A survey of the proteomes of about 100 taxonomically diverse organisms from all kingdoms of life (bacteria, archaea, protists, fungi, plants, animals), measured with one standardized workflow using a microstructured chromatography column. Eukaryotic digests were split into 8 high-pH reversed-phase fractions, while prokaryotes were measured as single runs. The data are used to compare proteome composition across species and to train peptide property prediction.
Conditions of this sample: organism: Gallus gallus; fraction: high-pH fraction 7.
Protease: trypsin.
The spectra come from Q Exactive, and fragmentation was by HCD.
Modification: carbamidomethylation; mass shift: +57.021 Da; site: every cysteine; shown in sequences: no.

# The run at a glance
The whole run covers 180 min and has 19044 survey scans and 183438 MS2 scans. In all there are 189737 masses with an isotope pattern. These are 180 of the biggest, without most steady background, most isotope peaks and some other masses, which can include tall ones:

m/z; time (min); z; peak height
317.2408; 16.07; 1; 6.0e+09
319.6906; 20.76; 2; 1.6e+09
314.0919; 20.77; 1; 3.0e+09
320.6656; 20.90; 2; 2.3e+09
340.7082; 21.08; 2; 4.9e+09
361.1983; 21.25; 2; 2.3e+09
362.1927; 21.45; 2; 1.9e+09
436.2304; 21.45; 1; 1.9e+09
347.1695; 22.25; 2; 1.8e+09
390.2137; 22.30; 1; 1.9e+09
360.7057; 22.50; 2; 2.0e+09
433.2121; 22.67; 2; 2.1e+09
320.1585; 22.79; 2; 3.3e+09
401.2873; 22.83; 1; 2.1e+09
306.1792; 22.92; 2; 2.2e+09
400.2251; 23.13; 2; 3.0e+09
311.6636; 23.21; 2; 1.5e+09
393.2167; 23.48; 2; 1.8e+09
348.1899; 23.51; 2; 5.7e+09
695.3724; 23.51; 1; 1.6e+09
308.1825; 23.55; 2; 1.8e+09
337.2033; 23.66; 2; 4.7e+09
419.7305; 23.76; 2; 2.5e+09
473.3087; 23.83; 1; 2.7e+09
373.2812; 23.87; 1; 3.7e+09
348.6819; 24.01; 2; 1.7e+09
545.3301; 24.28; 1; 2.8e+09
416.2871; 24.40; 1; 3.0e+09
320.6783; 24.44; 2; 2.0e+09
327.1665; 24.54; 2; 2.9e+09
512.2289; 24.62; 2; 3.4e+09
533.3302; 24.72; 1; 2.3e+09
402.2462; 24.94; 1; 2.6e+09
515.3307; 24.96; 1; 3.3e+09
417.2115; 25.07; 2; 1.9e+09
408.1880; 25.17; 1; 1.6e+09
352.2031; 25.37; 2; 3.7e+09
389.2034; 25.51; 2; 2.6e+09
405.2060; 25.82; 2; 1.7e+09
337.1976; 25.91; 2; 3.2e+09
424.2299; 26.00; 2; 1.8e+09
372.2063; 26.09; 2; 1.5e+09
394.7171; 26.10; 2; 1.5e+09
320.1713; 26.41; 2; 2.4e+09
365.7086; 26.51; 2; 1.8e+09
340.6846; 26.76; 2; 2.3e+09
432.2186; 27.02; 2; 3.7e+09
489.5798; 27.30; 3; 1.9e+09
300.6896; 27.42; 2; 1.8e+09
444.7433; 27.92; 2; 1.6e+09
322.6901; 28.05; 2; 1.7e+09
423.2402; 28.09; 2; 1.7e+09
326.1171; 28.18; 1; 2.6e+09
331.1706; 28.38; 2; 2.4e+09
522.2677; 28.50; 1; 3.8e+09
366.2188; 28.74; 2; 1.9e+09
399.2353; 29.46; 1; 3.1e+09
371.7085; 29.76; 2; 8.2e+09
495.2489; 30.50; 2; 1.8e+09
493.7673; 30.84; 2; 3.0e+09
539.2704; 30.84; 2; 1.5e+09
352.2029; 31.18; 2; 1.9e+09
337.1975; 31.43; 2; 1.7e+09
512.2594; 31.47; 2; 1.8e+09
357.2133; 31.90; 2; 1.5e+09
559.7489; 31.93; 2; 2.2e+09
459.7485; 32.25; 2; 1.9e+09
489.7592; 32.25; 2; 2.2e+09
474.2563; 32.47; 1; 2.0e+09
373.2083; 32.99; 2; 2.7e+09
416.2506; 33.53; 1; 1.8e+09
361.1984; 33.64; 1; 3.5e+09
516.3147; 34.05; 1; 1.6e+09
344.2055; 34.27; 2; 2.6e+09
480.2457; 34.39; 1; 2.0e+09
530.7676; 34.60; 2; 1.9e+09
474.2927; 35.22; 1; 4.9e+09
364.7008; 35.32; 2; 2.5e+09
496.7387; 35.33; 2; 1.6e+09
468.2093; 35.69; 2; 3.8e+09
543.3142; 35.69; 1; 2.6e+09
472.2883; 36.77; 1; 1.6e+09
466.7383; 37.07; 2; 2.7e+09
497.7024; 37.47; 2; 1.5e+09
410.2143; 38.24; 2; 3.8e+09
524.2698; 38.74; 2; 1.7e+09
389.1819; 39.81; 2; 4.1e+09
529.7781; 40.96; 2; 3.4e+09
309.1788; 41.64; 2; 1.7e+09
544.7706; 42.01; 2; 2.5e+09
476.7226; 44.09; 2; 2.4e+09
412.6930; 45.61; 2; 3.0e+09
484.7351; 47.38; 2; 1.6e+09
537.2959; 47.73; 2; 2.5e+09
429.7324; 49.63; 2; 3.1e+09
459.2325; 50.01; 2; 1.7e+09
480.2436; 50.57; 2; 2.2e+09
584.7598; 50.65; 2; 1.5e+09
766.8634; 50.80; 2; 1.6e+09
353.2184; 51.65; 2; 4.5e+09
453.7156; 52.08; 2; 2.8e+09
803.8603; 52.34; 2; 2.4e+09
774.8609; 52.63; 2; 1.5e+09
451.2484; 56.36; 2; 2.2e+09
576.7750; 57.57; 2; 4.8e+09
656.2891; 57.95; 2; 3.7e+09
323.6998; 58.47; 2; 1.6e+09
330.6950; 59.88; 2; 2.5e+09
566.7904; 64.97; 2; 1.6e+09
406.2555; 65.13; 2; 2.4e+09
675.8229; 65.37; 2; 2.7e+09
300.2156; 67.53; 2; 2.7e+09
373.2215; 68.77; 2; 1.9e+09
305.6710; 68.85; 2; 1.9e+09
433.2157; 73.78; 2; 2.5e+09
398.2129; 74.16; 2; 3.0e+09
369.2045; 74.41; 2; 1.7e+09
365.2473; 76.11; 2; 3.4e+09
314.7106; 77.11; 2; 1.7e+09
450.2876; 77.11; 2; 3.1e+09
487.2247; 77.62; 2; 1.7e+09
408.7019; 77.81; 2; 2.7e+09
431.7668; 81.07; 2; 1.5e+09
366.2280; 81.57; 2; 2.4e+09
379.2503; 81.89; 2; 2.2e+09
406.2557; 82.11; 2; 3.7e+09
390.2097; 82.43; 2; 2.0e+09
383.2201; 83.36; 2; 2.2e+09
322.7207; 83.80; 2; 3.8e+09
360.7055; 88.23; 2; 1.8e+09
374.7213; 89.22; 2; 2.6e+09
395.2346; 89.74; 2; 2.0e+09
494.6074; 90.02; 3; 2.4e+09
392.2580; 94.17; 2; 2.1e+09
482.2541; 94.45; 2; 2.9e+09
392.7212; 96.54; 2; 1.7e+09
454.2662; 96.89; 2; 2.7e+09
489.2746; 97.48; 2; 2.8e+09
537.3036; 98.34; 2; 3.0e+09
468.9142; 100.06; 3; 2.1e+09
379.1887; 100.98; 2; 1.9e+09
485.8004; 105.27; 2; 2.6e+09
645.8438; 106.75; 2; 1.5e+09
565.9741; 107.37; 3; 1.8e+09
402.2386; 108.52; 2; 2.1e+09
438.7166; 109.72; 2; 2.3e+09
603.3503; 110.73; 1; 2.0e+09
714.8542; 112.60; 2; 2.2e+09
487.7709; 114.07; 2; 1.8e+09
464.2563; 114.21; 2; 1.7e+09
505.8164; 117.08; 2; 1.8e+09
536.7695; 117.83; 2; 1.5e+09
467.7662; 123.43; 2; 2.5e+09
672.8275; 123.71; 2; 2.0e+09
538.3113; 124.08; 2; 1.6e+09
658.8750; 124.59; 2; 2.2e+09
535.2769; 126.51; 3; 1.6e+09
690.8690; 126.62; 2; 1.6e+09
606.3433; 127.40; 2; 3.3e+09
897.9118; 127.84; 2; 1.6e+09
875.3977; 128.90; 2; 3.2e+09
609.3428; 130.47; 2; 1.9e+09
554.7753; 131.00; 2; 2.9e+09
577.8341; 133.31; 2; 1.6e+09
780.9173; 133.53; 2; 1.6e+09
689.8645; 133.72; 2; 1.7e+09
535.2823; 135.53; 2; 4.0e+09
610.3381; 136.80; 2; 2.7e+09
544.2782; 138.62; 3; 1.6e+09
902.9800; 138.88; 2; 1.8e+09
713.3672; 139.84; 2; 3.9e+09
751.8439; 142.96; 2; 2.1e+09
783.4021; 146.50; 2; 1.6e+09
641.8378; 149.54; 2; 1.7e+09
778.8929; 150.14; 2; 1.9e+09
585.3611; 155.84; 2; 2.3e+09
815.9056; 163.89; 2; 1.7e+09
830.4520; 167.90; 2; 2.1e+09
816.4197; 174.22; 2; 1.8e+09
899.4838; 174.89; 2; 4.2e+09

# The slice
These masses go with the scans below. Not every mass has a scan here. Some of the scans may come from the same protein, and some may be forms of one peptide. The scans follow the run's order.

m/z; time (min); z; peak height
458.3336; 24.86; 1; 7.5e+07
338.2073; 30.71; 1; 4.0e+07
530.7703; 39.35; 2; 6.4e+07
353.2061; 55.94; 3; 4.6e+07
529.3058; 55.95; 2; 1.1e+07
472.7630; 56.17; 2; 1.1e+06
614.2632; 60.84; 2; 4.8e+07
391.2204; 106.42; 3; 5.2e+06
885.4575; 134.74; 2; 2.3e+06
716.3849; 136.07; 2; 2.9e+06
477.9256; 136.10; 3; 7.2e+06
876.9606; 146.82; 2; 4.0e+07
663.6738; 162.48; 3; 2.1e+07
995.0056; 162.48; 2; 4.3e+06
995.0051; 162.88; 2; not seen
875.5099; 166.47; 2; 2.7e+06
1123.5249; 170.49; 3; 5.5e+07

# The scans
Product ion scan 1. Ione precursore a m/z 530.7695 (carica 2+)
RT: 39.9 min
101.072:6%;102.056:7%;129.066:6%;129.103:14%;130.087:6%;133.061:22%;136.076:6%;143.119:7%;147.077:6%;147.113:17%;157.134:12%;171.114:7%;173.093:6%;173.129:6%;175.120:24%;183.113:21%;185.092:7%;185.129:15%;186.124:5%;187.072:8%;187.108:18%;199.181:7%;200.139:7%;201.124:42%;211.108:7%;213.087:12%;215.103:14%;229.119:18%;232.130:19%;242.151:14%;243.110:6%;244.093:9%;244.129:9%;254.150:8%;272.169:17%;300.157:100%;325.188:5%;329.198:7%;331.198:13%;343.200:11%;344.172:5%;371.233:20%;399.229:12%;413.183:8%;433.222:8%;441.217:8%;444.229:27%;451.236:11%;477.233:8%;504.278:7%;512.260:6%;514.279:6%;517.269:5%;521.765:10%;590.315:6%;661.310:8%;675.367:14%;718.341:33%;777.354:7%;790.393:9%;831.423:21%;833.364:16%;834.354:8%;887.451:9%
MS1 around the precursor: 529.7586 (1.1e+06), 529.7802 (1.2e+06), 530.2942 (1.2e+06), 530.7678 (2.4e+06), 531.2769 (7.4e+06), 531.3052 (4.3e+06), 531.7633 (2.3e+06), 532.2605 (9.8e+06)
Annotation:
102.06,a1
129.10,y1-H2O
130.09,y1-NH3
147.11,y1
201.12,a2
211.11,b2-H2O
229.12,b2
331.20,y3
399.23,b4
661.31,y6
718.34,y7
831.42,y8
Plausible peptides:
- EVLGSENPSK picked at isotope +1 - 99%
Source protein: Nuclear pore complex protein Nup85 (NUP85, A0A8V1ALR7)

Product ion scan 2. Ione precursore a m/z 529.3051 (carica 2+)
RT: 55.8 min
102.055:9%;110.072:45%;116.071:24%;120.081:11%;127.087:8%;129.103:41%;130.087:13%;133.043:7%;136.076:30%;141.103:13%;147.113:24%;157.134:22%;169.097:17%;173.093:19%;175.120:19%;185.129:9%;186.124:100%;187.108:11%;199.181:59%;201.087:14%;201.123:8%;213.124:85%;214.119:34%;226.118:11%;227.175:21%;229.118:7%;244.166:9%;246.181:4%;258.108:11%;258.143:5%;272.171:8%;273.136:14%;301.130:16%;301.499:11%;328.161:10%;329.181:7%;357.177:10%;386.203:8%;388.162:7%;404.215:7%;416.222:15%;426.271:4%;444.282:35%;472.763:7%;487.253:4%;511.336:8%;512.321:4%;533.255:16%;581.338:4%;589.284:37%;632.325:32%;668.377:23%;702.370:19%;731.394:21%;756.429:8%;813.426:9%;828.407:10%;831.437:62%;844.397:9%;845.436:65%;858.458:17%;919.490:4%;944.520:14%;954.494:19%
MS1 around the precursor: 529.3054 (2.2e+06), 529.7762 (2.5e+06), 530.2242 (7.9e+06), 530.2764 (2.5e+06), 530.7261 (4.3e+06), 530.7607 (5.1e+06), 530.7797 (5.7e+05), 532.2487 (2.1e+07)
Annotation:
110.07,H immonium
129.10,y1-H2O
130.09,y1-NH3
136.08,Y immonium
147.11,y1
199.18,a2
227.18,b2
246.18,y2
388.16,int YSH
416.22,y7 2+
426.27,y4-H2O
444.28,y4
472.76,y8 2+
581.34,y5
668.38,y6
813.43,y7-H2O
831.44,y7
944.52,y8
Plausible peptides:
- LLYSHPTVK - 99%
Source protein: Nuclear pore complex protein Nup85 (NUP85, A0A8V1ALR7)
Likely interfering peptide: NVNVVEQEK (2+, m/z 529.78): b2 214.12, b3 328.16, y3 404.22, y4 533.26, y5 632.33, y6 731.39, y7 845.44

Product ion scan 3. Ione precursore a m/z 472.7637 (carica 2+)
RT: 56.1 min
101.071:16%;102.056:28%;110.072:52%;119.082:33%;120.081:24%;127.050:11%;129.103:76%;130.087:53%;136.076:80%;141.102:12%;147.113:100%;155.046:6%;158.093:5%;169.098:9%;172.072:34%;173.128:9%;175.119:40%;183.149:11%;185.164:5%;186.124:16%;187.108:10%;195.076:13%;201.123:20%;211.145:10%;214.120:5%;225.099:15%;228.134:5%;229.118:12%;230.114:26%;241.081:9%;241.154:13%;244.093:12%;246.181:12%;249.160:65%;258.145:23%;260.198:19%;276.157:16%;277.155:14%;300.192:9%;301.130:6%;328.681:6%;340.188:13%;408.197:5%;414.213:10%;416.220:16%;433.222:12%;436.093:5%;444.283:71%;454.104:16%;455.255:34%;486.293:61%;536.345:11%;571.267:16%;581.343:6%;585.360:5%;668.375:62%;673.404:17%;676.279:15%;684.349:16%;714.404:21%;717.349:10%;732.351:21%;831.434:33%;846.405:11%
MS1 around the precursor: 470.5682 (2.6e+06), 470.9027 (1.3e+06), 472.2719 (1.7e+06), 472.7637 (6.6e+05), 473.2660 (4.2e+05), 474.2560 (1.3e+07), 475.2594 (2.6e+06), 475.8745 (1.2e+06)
Relative to scan 2, this peptide measures about 113.08 Da lighter. The peaks in common include that scan's y1, y2, y4, y5, y6, y7 and y7 2+.
Annotation:
110.07,H immonium
129.10,y1-H2O
130.09,y1-NH3
136.08,Y immonium
147.11,y1
246.18,y2
249.16,a2
277.16,b2
416.22,y7 2+
444.28,y4
581.34,y5
668.38,y6
831.43,y7
Plausible peptides:
- LYSHPTVK - 99%
Source protein: Nuclear pore complex protein Nup85 (NUP85, A0A8V1ALR7)

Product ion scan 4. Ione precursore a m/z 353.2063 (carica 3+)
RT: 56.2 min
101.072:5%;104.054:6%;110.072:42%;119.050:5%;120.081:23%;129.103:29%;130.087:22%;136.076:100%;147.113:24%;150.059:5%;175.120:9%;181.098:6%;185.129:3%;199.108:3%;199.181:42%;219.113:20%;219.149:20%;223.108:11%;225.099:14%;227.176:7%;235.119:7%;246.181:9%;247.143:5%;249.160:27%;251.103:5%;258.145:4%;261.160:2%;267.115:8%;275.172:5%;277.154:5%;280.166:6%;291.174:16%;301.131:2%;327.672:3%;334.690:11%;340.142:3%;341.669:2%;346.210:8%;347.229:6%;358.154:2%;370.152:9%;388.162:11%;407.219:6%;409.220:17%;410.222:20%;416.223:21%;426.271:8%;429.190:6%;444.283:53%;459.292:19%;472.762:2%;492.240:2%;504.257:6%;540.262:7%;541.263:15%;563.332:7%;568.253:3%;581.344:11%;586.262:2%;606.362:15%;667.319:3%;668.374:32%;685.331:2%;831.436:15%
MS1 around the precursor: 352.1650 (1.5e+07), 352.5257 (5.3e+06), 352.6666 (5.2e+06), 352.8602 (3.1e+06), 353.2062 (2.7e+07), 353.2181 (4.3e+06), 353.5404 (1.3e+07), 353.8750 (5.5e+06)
Same neutral mass as scan 2, in a different charge state and at about the same time. The peaks in common include that scan's y1, y2, y4, y5, y6, y7, y7 2+ and y8 2+.
Annotation:
110.07,H immonium
129.10,y1-H2O
130.09,y1-NH3
136.08,Y immonium
147.11,y1
181.10,int PT-H2O
199.11,int PT
199.18,a2
223.11,int YS-CO
225.10,int SH
227.18,b2
235.12,int HP
246.18,y2
249.16,int LY-CO
251.10,int YS
277.15,int LY
291.17,y5 2+
334.69,y6 2+
347.23,y3
370.15,int YSH-H2O
388.16,int YSH
407.22,y7-H2O 2+
416.22,y7 2+
426.27,y4-H2O
444.28,y4
472.76,y8 2+
563.33,y5-H2O
581.34,y5
668.37,y6
831.44,y7
Plausible peptides:
- LLYSHPTVK - 99%
Source protein: Nuclear pore complex protein Nup85 (NUP85, A0A8V1ALR7)

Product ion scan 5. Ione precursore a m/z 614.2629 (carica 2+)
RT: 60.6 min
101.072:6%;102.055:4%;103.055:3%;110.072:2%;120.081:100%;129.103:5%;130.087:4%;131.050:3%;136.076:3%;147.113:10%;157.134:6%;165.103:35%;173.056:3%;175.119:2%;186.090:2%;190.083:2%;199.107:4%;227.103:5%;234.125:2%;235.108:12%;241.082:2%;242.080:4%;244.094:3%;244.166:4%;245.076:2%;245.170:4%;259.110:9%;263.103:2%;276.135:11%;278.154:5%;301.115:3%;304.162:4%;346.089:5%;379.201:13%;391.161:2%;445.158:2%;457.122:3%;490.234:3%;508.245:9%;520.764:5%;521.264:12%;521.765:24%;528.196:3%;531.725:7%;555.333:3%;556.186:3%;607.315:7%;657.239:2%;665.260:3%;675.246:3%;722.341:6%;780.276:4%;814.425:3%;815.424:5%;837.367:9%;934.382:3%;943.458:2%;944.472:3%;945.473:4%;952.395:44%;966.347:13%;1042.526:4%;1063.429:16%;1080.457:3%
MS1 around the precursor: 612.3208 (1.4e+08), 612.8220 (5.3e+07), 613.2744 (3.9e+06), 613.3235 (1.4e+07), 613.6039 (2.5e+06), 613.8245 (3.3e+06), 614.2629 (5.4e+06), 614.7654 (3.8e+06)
Annotation:
101.07,Q immonium
102.06,E immonium
120.08,F immonium
129.10,y1-H2O
130.09,y1-NH3
147.11,y1
244.09,int QD
259.11,b2-NH3
276.14,b2
278.15,y2
304.16,y5 2+
346.09,int DDD
379.20,y3
391.16,b3
445.16,int DDDV
490.23,y4-H2O
508.25,y4
531.73,y9-H2O 2+
607.32,y5
722.34,y6
837.37,y7
934.38,y8-H2O
952.40,y8
1063.43,y9-NH3
1080.46,y9
Plausible peptides:
- FQDDDVETMK - 99%
Source protein: Nuclear pore complex protein Nup85 (NUP85, A0A8V1ALR7)

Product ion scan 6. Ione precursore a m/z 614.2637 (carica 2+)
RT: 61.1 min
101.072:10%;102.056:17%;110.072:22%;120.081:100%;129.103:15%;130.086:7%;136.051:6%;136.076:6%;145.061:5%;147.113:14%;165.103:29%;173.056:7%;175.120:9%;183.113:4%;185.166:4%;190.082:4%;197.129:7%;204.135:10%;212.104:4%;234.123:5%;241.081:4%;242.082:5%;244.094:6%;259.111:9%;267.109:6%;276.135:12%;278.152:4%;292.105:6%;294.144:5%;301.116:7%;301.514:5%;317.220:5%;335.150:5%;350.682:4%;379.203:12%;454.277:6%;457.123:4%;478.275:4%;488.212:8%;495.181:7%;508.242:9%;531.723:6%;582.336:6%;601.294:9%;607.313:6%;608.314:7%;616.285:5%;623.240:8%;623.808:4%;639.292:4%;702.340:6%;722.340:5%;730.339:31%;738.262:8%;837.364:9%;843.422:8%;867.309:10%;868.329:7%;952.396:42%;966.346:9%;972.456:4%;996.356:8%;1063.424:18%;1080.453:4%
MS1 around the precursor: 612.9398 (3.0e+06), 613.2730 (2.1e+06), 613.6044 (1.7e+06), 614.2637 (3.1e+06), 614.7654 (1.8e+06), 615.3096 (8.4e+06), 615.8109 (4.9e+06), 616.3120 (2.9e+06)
Same precursor as scan 5. Recurring here: scan 5's y2, y3, y4, y5, y6, y7, y8 and y9.
Annotation:
101.07,Q immonium
102.06,E immonium
120.08,F immonium
129.10,y1-H2O
130.09,y1-NH3
147.11,y1
244.09,int QD
259.11,b2-NH3
276.14,b2
278.15,y2
379.20,y3
508.24,y4
531.72,y9-H2O 2+
607.31,y5
722.34,y6
837.36,y7
952.40,y8
1080.45,y9
Plausible peptides:
- FQDDDVETMK - 99%
Source protein: Nuclear pore complex protein Nup85 (NUP85, A0A8V1ALR7)
Likely interfering peptide: SRDELEIEEDQCCR (3+, m/z 613.59): y1 175.12, y2 335.15, b4 488.21, y3 495.18, b5 601.29, y4 623.24, b6 730.34, y5 738.26, b7 843.42, y6 867.31, y7 996.36

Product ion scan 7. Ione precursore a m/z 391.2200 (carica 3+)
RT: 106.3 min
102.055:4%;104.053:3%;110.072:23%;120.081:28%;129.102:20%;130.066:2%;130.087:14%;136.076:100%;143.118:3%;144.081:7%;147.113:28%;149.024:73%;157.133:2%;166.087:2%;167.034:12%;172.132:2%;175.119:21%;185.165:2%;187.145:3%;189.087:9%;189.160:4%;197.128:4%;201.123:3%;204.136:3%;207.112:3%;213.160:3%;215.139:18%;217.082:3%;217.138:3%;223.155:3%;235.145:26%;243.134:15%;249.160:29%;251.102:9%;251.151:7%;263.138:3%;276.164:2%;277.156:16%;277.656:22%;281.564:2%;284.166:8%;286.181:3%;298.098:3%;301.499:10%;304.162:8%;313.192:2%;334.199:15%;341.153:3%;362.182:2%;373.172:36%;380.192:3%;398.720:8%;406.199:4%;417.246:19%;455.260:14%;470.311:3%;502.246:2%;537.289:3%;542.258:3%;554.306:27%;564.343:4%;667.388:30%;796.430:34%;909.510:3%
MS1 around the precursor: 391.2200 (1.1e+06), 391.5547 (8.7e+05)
Annotation:
102.06,E immonium
110.07,H immonium
136.08,Y immonium
175.12,y1
215.14,int LE-CO
223.16,int LH-CO
235.15,a2
243.13,int LE
249.16,int YL-CO
251.15,int LH
263.14,b2
277.16,int YL
277.66,y4 2+
304.16,y2
334.20,y5 2+
362.18,int ELH-H2O
380.19,int ELH
398.72,y6 2+
406.20,int YLE
417.25,y3
455.26,y7 2+
554.31,y4
667.39,y5
796.43,y6
909.51,y7
Plausible peptides:
- VYLELHIER - 99%
Source protein: Nuclear pore complex protein Nup85 (NUP85, A0A8V1ALR7)

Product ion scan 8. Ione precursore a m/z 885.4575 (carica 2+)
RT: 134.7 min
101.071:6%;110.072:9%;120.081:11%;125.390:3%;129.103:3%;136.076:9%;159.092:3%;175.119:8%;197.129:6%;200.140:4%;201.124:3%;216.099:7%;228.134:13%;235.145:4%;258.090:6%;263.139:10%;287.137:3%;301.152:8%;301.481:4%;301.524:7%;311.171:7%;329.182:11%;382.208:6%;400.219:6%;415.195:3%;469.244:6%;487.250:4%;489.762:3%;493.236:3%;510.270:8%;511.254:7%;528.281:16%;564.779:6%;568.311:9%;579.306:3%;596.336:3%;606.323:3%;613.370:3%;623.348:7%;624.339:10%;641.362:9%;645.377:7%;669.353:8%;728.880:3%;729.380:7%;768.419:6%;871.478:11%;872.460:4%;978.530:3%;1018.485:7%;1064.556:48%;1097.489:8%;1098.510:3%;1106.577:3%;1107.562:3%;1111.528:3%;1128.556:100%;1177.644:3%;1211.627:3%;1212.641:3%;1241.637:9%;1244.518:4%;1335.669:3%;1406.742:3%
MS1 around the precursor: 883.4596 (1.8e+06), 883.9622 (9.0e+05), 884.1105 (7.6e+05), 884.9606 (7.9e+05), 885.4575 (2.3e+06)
Annotation:
101.07,Q immonium
175.12,y1
200.14,a2
216.10,int NT
228.13,b2
258.09,int PC
287.14,int NTA
301.15,int TAQ
311.17,b3-H2O
329.18,b3
382.21,b4-H2O
400.22,b4
415.20,int NTAQ
510.27,b5-H2O
511.25,b5-NH3
528.28,b5
564.78,y9 2+
613.37,a6
623.35,b6-H2O
624.34,b6-NH3
641.36,b6
645.38,y5
871.48,y7
1064.56,y9-CH4SO
1111.53,y9-NH3
1128.56,y9
1177.64,y10-CH4SO
1241.64,y10
Plausible peptides:
- LNTAQIPCPEPIM[+15.9949]LR picked at isotope +1 - 99%
Source protein: Serine/threonine-protein kinase RIO1 (RIOK1, A0A8V0YCY8)

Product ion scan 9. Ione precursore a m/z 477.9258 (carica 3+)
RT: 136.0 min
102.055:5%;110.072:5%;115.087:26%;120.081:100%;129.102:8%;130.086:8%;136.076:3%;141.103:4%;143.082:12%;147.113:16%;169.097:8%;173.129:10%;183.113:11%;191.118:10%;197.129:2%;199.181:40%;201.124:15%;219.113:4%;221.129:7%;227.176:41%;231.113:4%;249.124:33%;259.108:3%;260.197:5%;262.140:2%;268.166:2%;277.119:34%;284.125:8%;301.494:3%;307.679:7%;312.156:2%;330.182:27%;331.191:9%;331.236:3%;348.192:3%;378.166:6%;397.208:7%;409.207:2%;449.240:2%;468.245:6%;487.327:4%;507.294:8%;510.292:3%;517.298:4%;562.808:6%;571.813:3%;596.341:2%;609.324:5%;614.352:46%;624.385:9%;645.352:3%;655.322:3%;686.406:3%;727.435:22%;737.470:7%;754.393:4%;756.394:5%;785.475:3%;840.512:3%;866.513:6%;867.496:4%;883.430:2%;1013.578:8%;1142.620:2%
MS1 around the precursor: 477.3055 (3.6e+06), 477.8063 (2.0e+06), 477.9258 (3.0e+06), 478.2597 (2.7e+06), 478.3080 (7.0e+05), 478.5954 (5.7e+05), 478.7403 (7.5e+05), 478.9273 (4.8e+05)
Annotation:
102.06,E immonium
110.07,H immonium
115.09,a2
120.08,F immonium
129.10,y1-H2O
130.09,y1-NH3
143.08,b2
147.11,y1
260.20,y2
487.33,y4
507.29,y8 2+
562.81,y9-H2O 2+
571.81,y9 2+
624.39,y5
645.35,y10 2+
737.47,y6
866.51,y7
1013.58,y8
1142.62,y9
Plausible peptides:
- AAFEFELHQVIK - 99%
Source protein: Nuclear pore complex protein Nup85 (NUP85, A0A8V1ALR7)

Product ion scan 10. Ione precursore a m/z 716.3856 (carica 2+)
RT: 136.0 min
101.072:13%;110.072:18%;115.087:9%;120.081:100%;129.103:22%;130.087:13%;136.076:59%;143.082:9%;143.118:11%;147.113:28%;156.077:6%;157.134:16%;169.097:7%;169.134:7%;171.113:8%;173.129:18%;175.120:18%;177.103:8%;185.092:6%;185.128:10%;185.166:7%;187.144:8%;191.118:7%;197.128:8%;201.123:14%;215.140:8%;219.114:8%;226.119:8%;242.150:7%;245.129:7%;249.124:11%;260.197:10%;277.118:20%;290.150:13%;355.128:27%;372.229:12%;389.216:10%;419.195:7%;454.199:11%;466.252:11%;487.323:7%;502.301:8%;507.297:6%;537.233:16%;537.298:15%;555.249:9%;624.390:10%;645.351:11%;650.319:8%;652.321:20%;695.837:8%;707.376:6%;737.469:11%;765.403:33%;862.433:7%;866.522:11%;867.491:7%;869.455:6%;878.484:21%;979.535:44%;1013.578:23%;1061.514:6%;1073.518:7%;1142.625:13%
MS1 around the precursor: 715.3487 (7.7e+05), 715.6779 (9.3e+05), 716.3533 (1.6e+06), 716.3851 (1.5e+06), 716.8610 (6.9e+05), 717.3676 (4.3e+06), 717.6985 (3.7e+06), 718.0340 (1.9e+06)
The same neutral mass as scan 9, at another charge and at about the same time. Recurring here: scan 9's y4, y5, y6, y7, y8, y8 2+, y9 and y10 2+.
Annotation:
101.07,Q immonium
110.07,H immonium
115.09,a2
120.08,F immonium
129.10,y1-H2O
130.09,y1-NH3
143.08,b2
147.11,y1
260.20,y2
290.15,b3
419.20,b4
487.32,y4
507.30,y8 2+
624.39,y5
645.35,y10 2+
707.38,parent-H2O 2+
737.47,y6
866.52,y7
1013.58,y8
1073.52,b9
1142.63,y9
Plausible peptides:
- AAFEFELHQVIK - 99%
Source protein: Nuclear pore complex protein Nup85 (NUP85, A0A8V1ALR7)

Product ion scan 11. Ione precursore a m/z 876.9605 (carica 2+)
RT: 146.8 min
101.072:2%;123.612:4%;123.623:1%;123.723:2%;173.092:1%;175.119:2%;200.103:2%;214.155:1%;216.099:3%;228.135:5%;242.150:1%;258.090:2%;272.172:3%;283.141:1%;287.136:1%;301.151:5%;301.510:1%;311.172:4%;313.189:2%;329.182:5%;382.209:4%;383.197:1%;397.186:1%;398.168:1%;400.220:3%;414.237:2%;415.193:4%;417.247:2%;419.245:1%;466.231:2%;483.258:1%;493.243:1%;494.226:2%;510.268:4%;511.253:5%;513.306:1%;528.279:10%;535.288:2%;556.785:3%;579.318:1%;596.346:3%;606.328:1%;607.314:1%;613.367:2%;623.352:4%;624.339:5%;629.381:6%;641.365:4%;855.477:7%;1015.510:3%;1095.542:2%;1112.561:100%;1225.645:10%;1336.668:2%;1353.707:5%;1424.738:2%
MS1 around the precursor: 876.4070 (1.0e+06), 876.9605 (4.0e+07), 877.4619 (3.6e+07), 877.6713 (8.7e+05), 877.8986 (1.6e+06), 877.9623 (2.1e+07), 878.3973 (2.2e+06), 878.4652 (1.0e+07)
Annotation:
101.07,Q immonium
173.09,int TA
175.12,y1
200.10,int AQ
214.16,int QI-CO
216.10,int NT
228.14,b2
242.15,int QI
258.09,int PC
283.14,int TAQ-H2O
287.14,int NTA
301.15,int TAQ
311.17,b3-H2O
313.19,int AQI
329.18,b3
382.21,b4-H2O
383.20,b4-NH3
400.22,b4
414.24,int TAQI
415.19,int NTAQ
419.25,y3
510.27,b5-H2O
511.25,b5-NH3
528.28,b5
556.79,y9 2+
613.37,a6
623.35,b6-H2O
624.34,b6-NH3
629.38,y5
641.37,b6
855.48,y7
1015.51,y8
1095.54,y9-NH3
1112.56,y9
1225.65,y10
1336.67,y11-NH3
1353.71,y11
1424.74,y12
Plausible peptides:
- LNTAQIPCPEPIMLR - 99%
Source protein: Serine/threonine-protein kinase RIO1 (RIOK1, A0A8V0YCY8)

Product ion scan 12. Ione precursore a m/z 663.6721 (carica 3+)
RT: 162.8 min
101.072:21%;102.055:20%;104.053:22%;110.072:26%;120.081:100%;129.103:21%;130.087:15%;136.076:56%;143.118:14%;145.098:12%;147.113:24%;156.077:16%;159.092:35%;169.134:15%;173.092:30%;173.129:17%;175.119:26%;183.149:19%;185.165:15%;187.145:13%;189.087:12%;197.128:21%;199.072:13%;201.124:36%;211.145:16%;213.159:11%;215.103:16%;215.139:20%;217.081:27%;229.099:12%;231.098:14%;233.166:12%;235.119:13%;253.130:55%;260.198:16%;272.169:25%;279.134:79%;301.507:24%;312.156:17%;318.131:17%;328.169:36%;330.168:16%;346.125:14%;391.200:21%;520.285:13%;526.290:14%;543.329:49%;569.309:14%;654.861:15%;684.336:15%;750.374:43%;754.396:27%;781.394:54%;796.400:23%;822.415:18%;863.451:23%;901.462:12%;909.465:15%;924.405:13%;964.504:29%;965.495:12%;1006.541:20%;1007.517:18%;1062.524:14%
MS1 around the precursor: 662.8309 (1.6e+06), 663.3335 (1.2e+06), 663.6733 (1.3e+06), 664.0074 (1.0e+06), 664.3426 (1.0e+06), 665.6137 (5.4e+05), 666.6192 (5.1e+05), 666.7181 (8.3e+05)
Annotation:
101.07,Q immonium
102.06,E immonium
104.05,M immonium
129.10,y1-H2O
130.09,y1-NH3
147.11,y1
229.10,b2
260.20,y2
328.17,b3
520.29,y4
750.37,y6
796.40,b8
822.42,y15-H2O 2+
863.45,y7
964.50,y8
1007.52,b10-H2O
Plausible peptides:
- MPVPSLGNTQTLTEMELK - 99%
Source protein: Nuclear pore complex protein Nup85 (NUP85, A0A8V1ALR7)

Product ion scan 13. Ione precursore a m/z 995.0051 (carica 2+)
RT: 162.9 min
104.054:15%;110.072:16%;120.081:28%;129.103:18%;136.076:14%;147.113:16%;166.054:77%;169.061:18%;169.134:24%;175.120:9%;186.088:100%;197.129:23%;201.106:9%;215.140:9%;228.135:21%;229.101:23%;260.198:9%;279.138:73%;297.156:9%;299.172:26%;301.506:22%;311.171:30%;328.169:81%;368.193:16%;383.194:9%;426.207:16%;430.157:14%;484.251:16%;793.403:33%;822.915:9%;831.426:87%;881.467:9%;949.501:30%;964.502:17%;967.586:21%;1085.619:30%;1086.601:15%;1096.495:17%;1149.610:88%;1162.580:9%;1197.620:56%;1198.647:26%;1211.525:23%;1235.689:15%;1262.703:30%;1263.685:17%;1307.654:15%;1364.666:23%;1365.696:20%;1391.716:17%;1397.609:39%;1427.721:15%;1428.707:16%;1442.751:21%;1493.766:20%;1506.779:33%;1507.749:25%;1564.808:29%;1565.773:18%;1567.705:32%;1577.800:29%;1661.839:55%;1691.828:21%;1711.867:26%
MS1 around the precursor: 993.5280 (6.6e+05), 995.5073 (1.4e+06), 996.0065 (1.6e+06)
The same neutral mass as scan 12, in a different charge state and at about the same time. Shared peaks include scan 12's b2, b3, y1, y2 and y8.
Annotation:
104.05,M immonium
129.10,y1-H2O
147.11,y1
201.11,a2
229.10,b2
260.20,y2
328.17,b3
822.92,y15-NH3 2+
831.43,y15 2+
964.50,y8
1307.65,y11
1364.67,y12
1661.84,y15
Plausible peptides:
- MPVPSLGNTQTLTEMELK - 90%
Source protein: Nuclear pore complex protein Nup85 (NUP85, A0A8V1ALR7)

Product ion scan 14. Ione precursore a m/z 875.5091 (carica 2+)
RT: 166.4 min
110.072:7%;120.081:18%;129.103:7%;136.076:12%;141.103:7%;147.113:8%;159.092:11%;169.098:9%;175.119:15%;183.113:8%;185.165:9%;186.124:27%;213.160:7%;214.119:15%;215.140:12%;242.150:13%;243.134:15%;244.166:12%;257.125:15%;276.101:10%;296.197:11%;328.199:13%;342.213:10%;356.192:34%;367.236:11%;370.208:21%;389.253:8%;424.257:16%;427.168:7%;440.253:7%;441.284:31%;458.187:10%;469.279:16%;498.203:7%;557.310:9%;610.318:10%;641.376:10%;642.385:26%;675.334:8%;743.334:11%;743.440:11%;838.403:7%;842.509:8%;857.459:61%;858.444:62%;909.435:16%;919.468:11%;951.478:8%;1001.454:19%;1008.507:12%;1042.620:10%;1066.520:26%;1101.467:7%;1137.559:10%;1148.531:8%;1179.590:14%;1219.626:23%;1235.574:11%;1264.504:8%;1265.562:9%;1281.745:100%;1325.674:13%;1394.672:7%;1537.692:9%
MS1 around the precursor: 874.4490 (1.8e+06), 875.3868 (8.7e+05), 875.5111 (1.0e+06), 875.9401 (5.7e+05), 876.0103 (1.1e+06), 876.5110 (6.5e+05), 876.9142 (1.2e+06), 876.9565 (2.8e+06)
Annotation: no assignments
Plausible peptides: not identified

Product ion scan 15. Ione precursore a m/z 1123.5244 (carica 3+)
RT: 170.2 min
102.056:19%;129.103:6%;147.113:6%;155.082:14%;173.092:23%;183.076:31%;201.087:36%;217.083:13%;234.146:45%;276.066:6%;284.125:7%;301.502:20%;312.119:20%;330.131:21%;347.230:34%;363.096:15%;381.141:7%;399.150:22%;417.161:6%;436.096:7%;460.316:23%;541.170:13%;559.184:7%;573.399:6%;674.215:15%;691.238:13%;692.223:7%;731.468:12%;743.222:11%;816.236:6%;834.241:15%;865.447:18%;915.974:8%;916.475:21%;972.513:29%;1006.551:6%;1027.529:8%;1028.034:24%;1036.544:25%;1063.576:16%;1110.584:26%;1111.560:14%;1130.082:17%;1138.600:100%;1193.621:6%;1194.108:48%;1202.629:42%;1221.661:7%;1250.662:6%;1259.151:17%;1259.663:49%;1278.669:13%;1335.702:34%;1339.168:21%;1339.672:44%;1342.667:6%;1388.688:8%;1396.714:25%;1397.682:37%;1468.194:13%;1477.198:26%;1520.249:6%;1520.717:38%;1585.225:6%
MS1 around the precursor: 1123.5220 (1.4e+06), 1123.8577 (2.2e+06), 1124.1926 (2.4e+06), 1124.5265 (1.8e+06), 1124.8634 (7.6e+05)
Annotation:
102.06,a1
129.10,y1-H2O
147.11,y1
173.09,a2
183.08,b2-H2O
201.09,b2
217.08,int TD
234.15,y2
276.07,int CD
347.23,y3
363.10,int SCD
436.10,int CDC
460.32,y4
573.40,y5
731.47,y7
916.48,y19 2+
1028.03,y21-H2O 2+
1110.58,y22 2+
1130.08,y23-H2O 2+
1194.11,y24-H2O 2+
1250.66,y25-H2O 2+
1259.66,y25 2+
1339.67,y26 2+
1468.19,y28-H2O 2+
1477.20,y28 2+
1520.72,y29 2+
Plausible peptides:
- EAKSCDCLQGFQLTHSLGGGTDSGMGTLLISK - 90%
Source protein: Tubulin beta chain (LOC533307, A0ABI0NQK9, Bos taurus)

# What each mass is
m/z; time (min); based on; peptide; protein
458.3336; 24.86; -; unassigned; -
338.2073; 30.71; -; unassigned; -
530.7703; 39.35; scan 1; EVLGSENPSK picked at isotope +1; NUP85
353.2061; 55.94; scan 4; LLYSHPTVK; NUP85
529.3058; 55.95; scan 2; LLYSHPTVK; NUP85
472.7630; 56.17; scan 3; LYSHPTVK; NUP85
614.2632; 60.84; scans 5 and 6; FQDDDVETMK; NUP85
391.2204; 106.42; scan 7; VYLELHIER; NUP85
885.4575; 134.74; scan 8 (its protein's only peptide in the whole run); LNTAQIPCPEPIM[+15.9949]LR picked at isotope +1; RIOK1 (rests on one peptide)
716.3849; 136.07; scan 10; AAFEFELHQVIK; NUP85
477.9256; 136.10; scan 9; AAFEFELHQVIK; NUP85
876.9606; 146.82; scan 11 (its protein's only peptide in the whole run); LNTAQIPCPEPIMLR; RIOK1 (rests on one peptide)
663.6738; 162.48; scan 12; MPVPSLGNTQTLTEMELK; NUP85
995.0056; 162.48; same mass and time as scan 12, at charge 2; MPVPSLGNTQTLTEMELK; NUP85
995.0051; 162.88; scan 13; MPVPSLGNTQTLTEMELK; NUP85
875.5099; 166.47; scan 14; unassigned; -
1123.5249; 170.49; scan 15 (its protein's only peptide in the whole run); EAKSCDCLQGFQLTHSLGGGTDSGMGTLLISK; Tubulin beta chain (A0ABI0NQK9) (rests on one peptide)

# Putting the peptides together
- Scans 1, 2, 3, 4, 5, 6, 7, 9, 10, 12 and 13: 7 peptides of Nuclear pore complex protein Nup85 (NUP85, A0A8V1ALR7). These scans cover residues 303-312, 360-377, 432-440, 471-482, 553-561 and 737-746 of its 771 residues.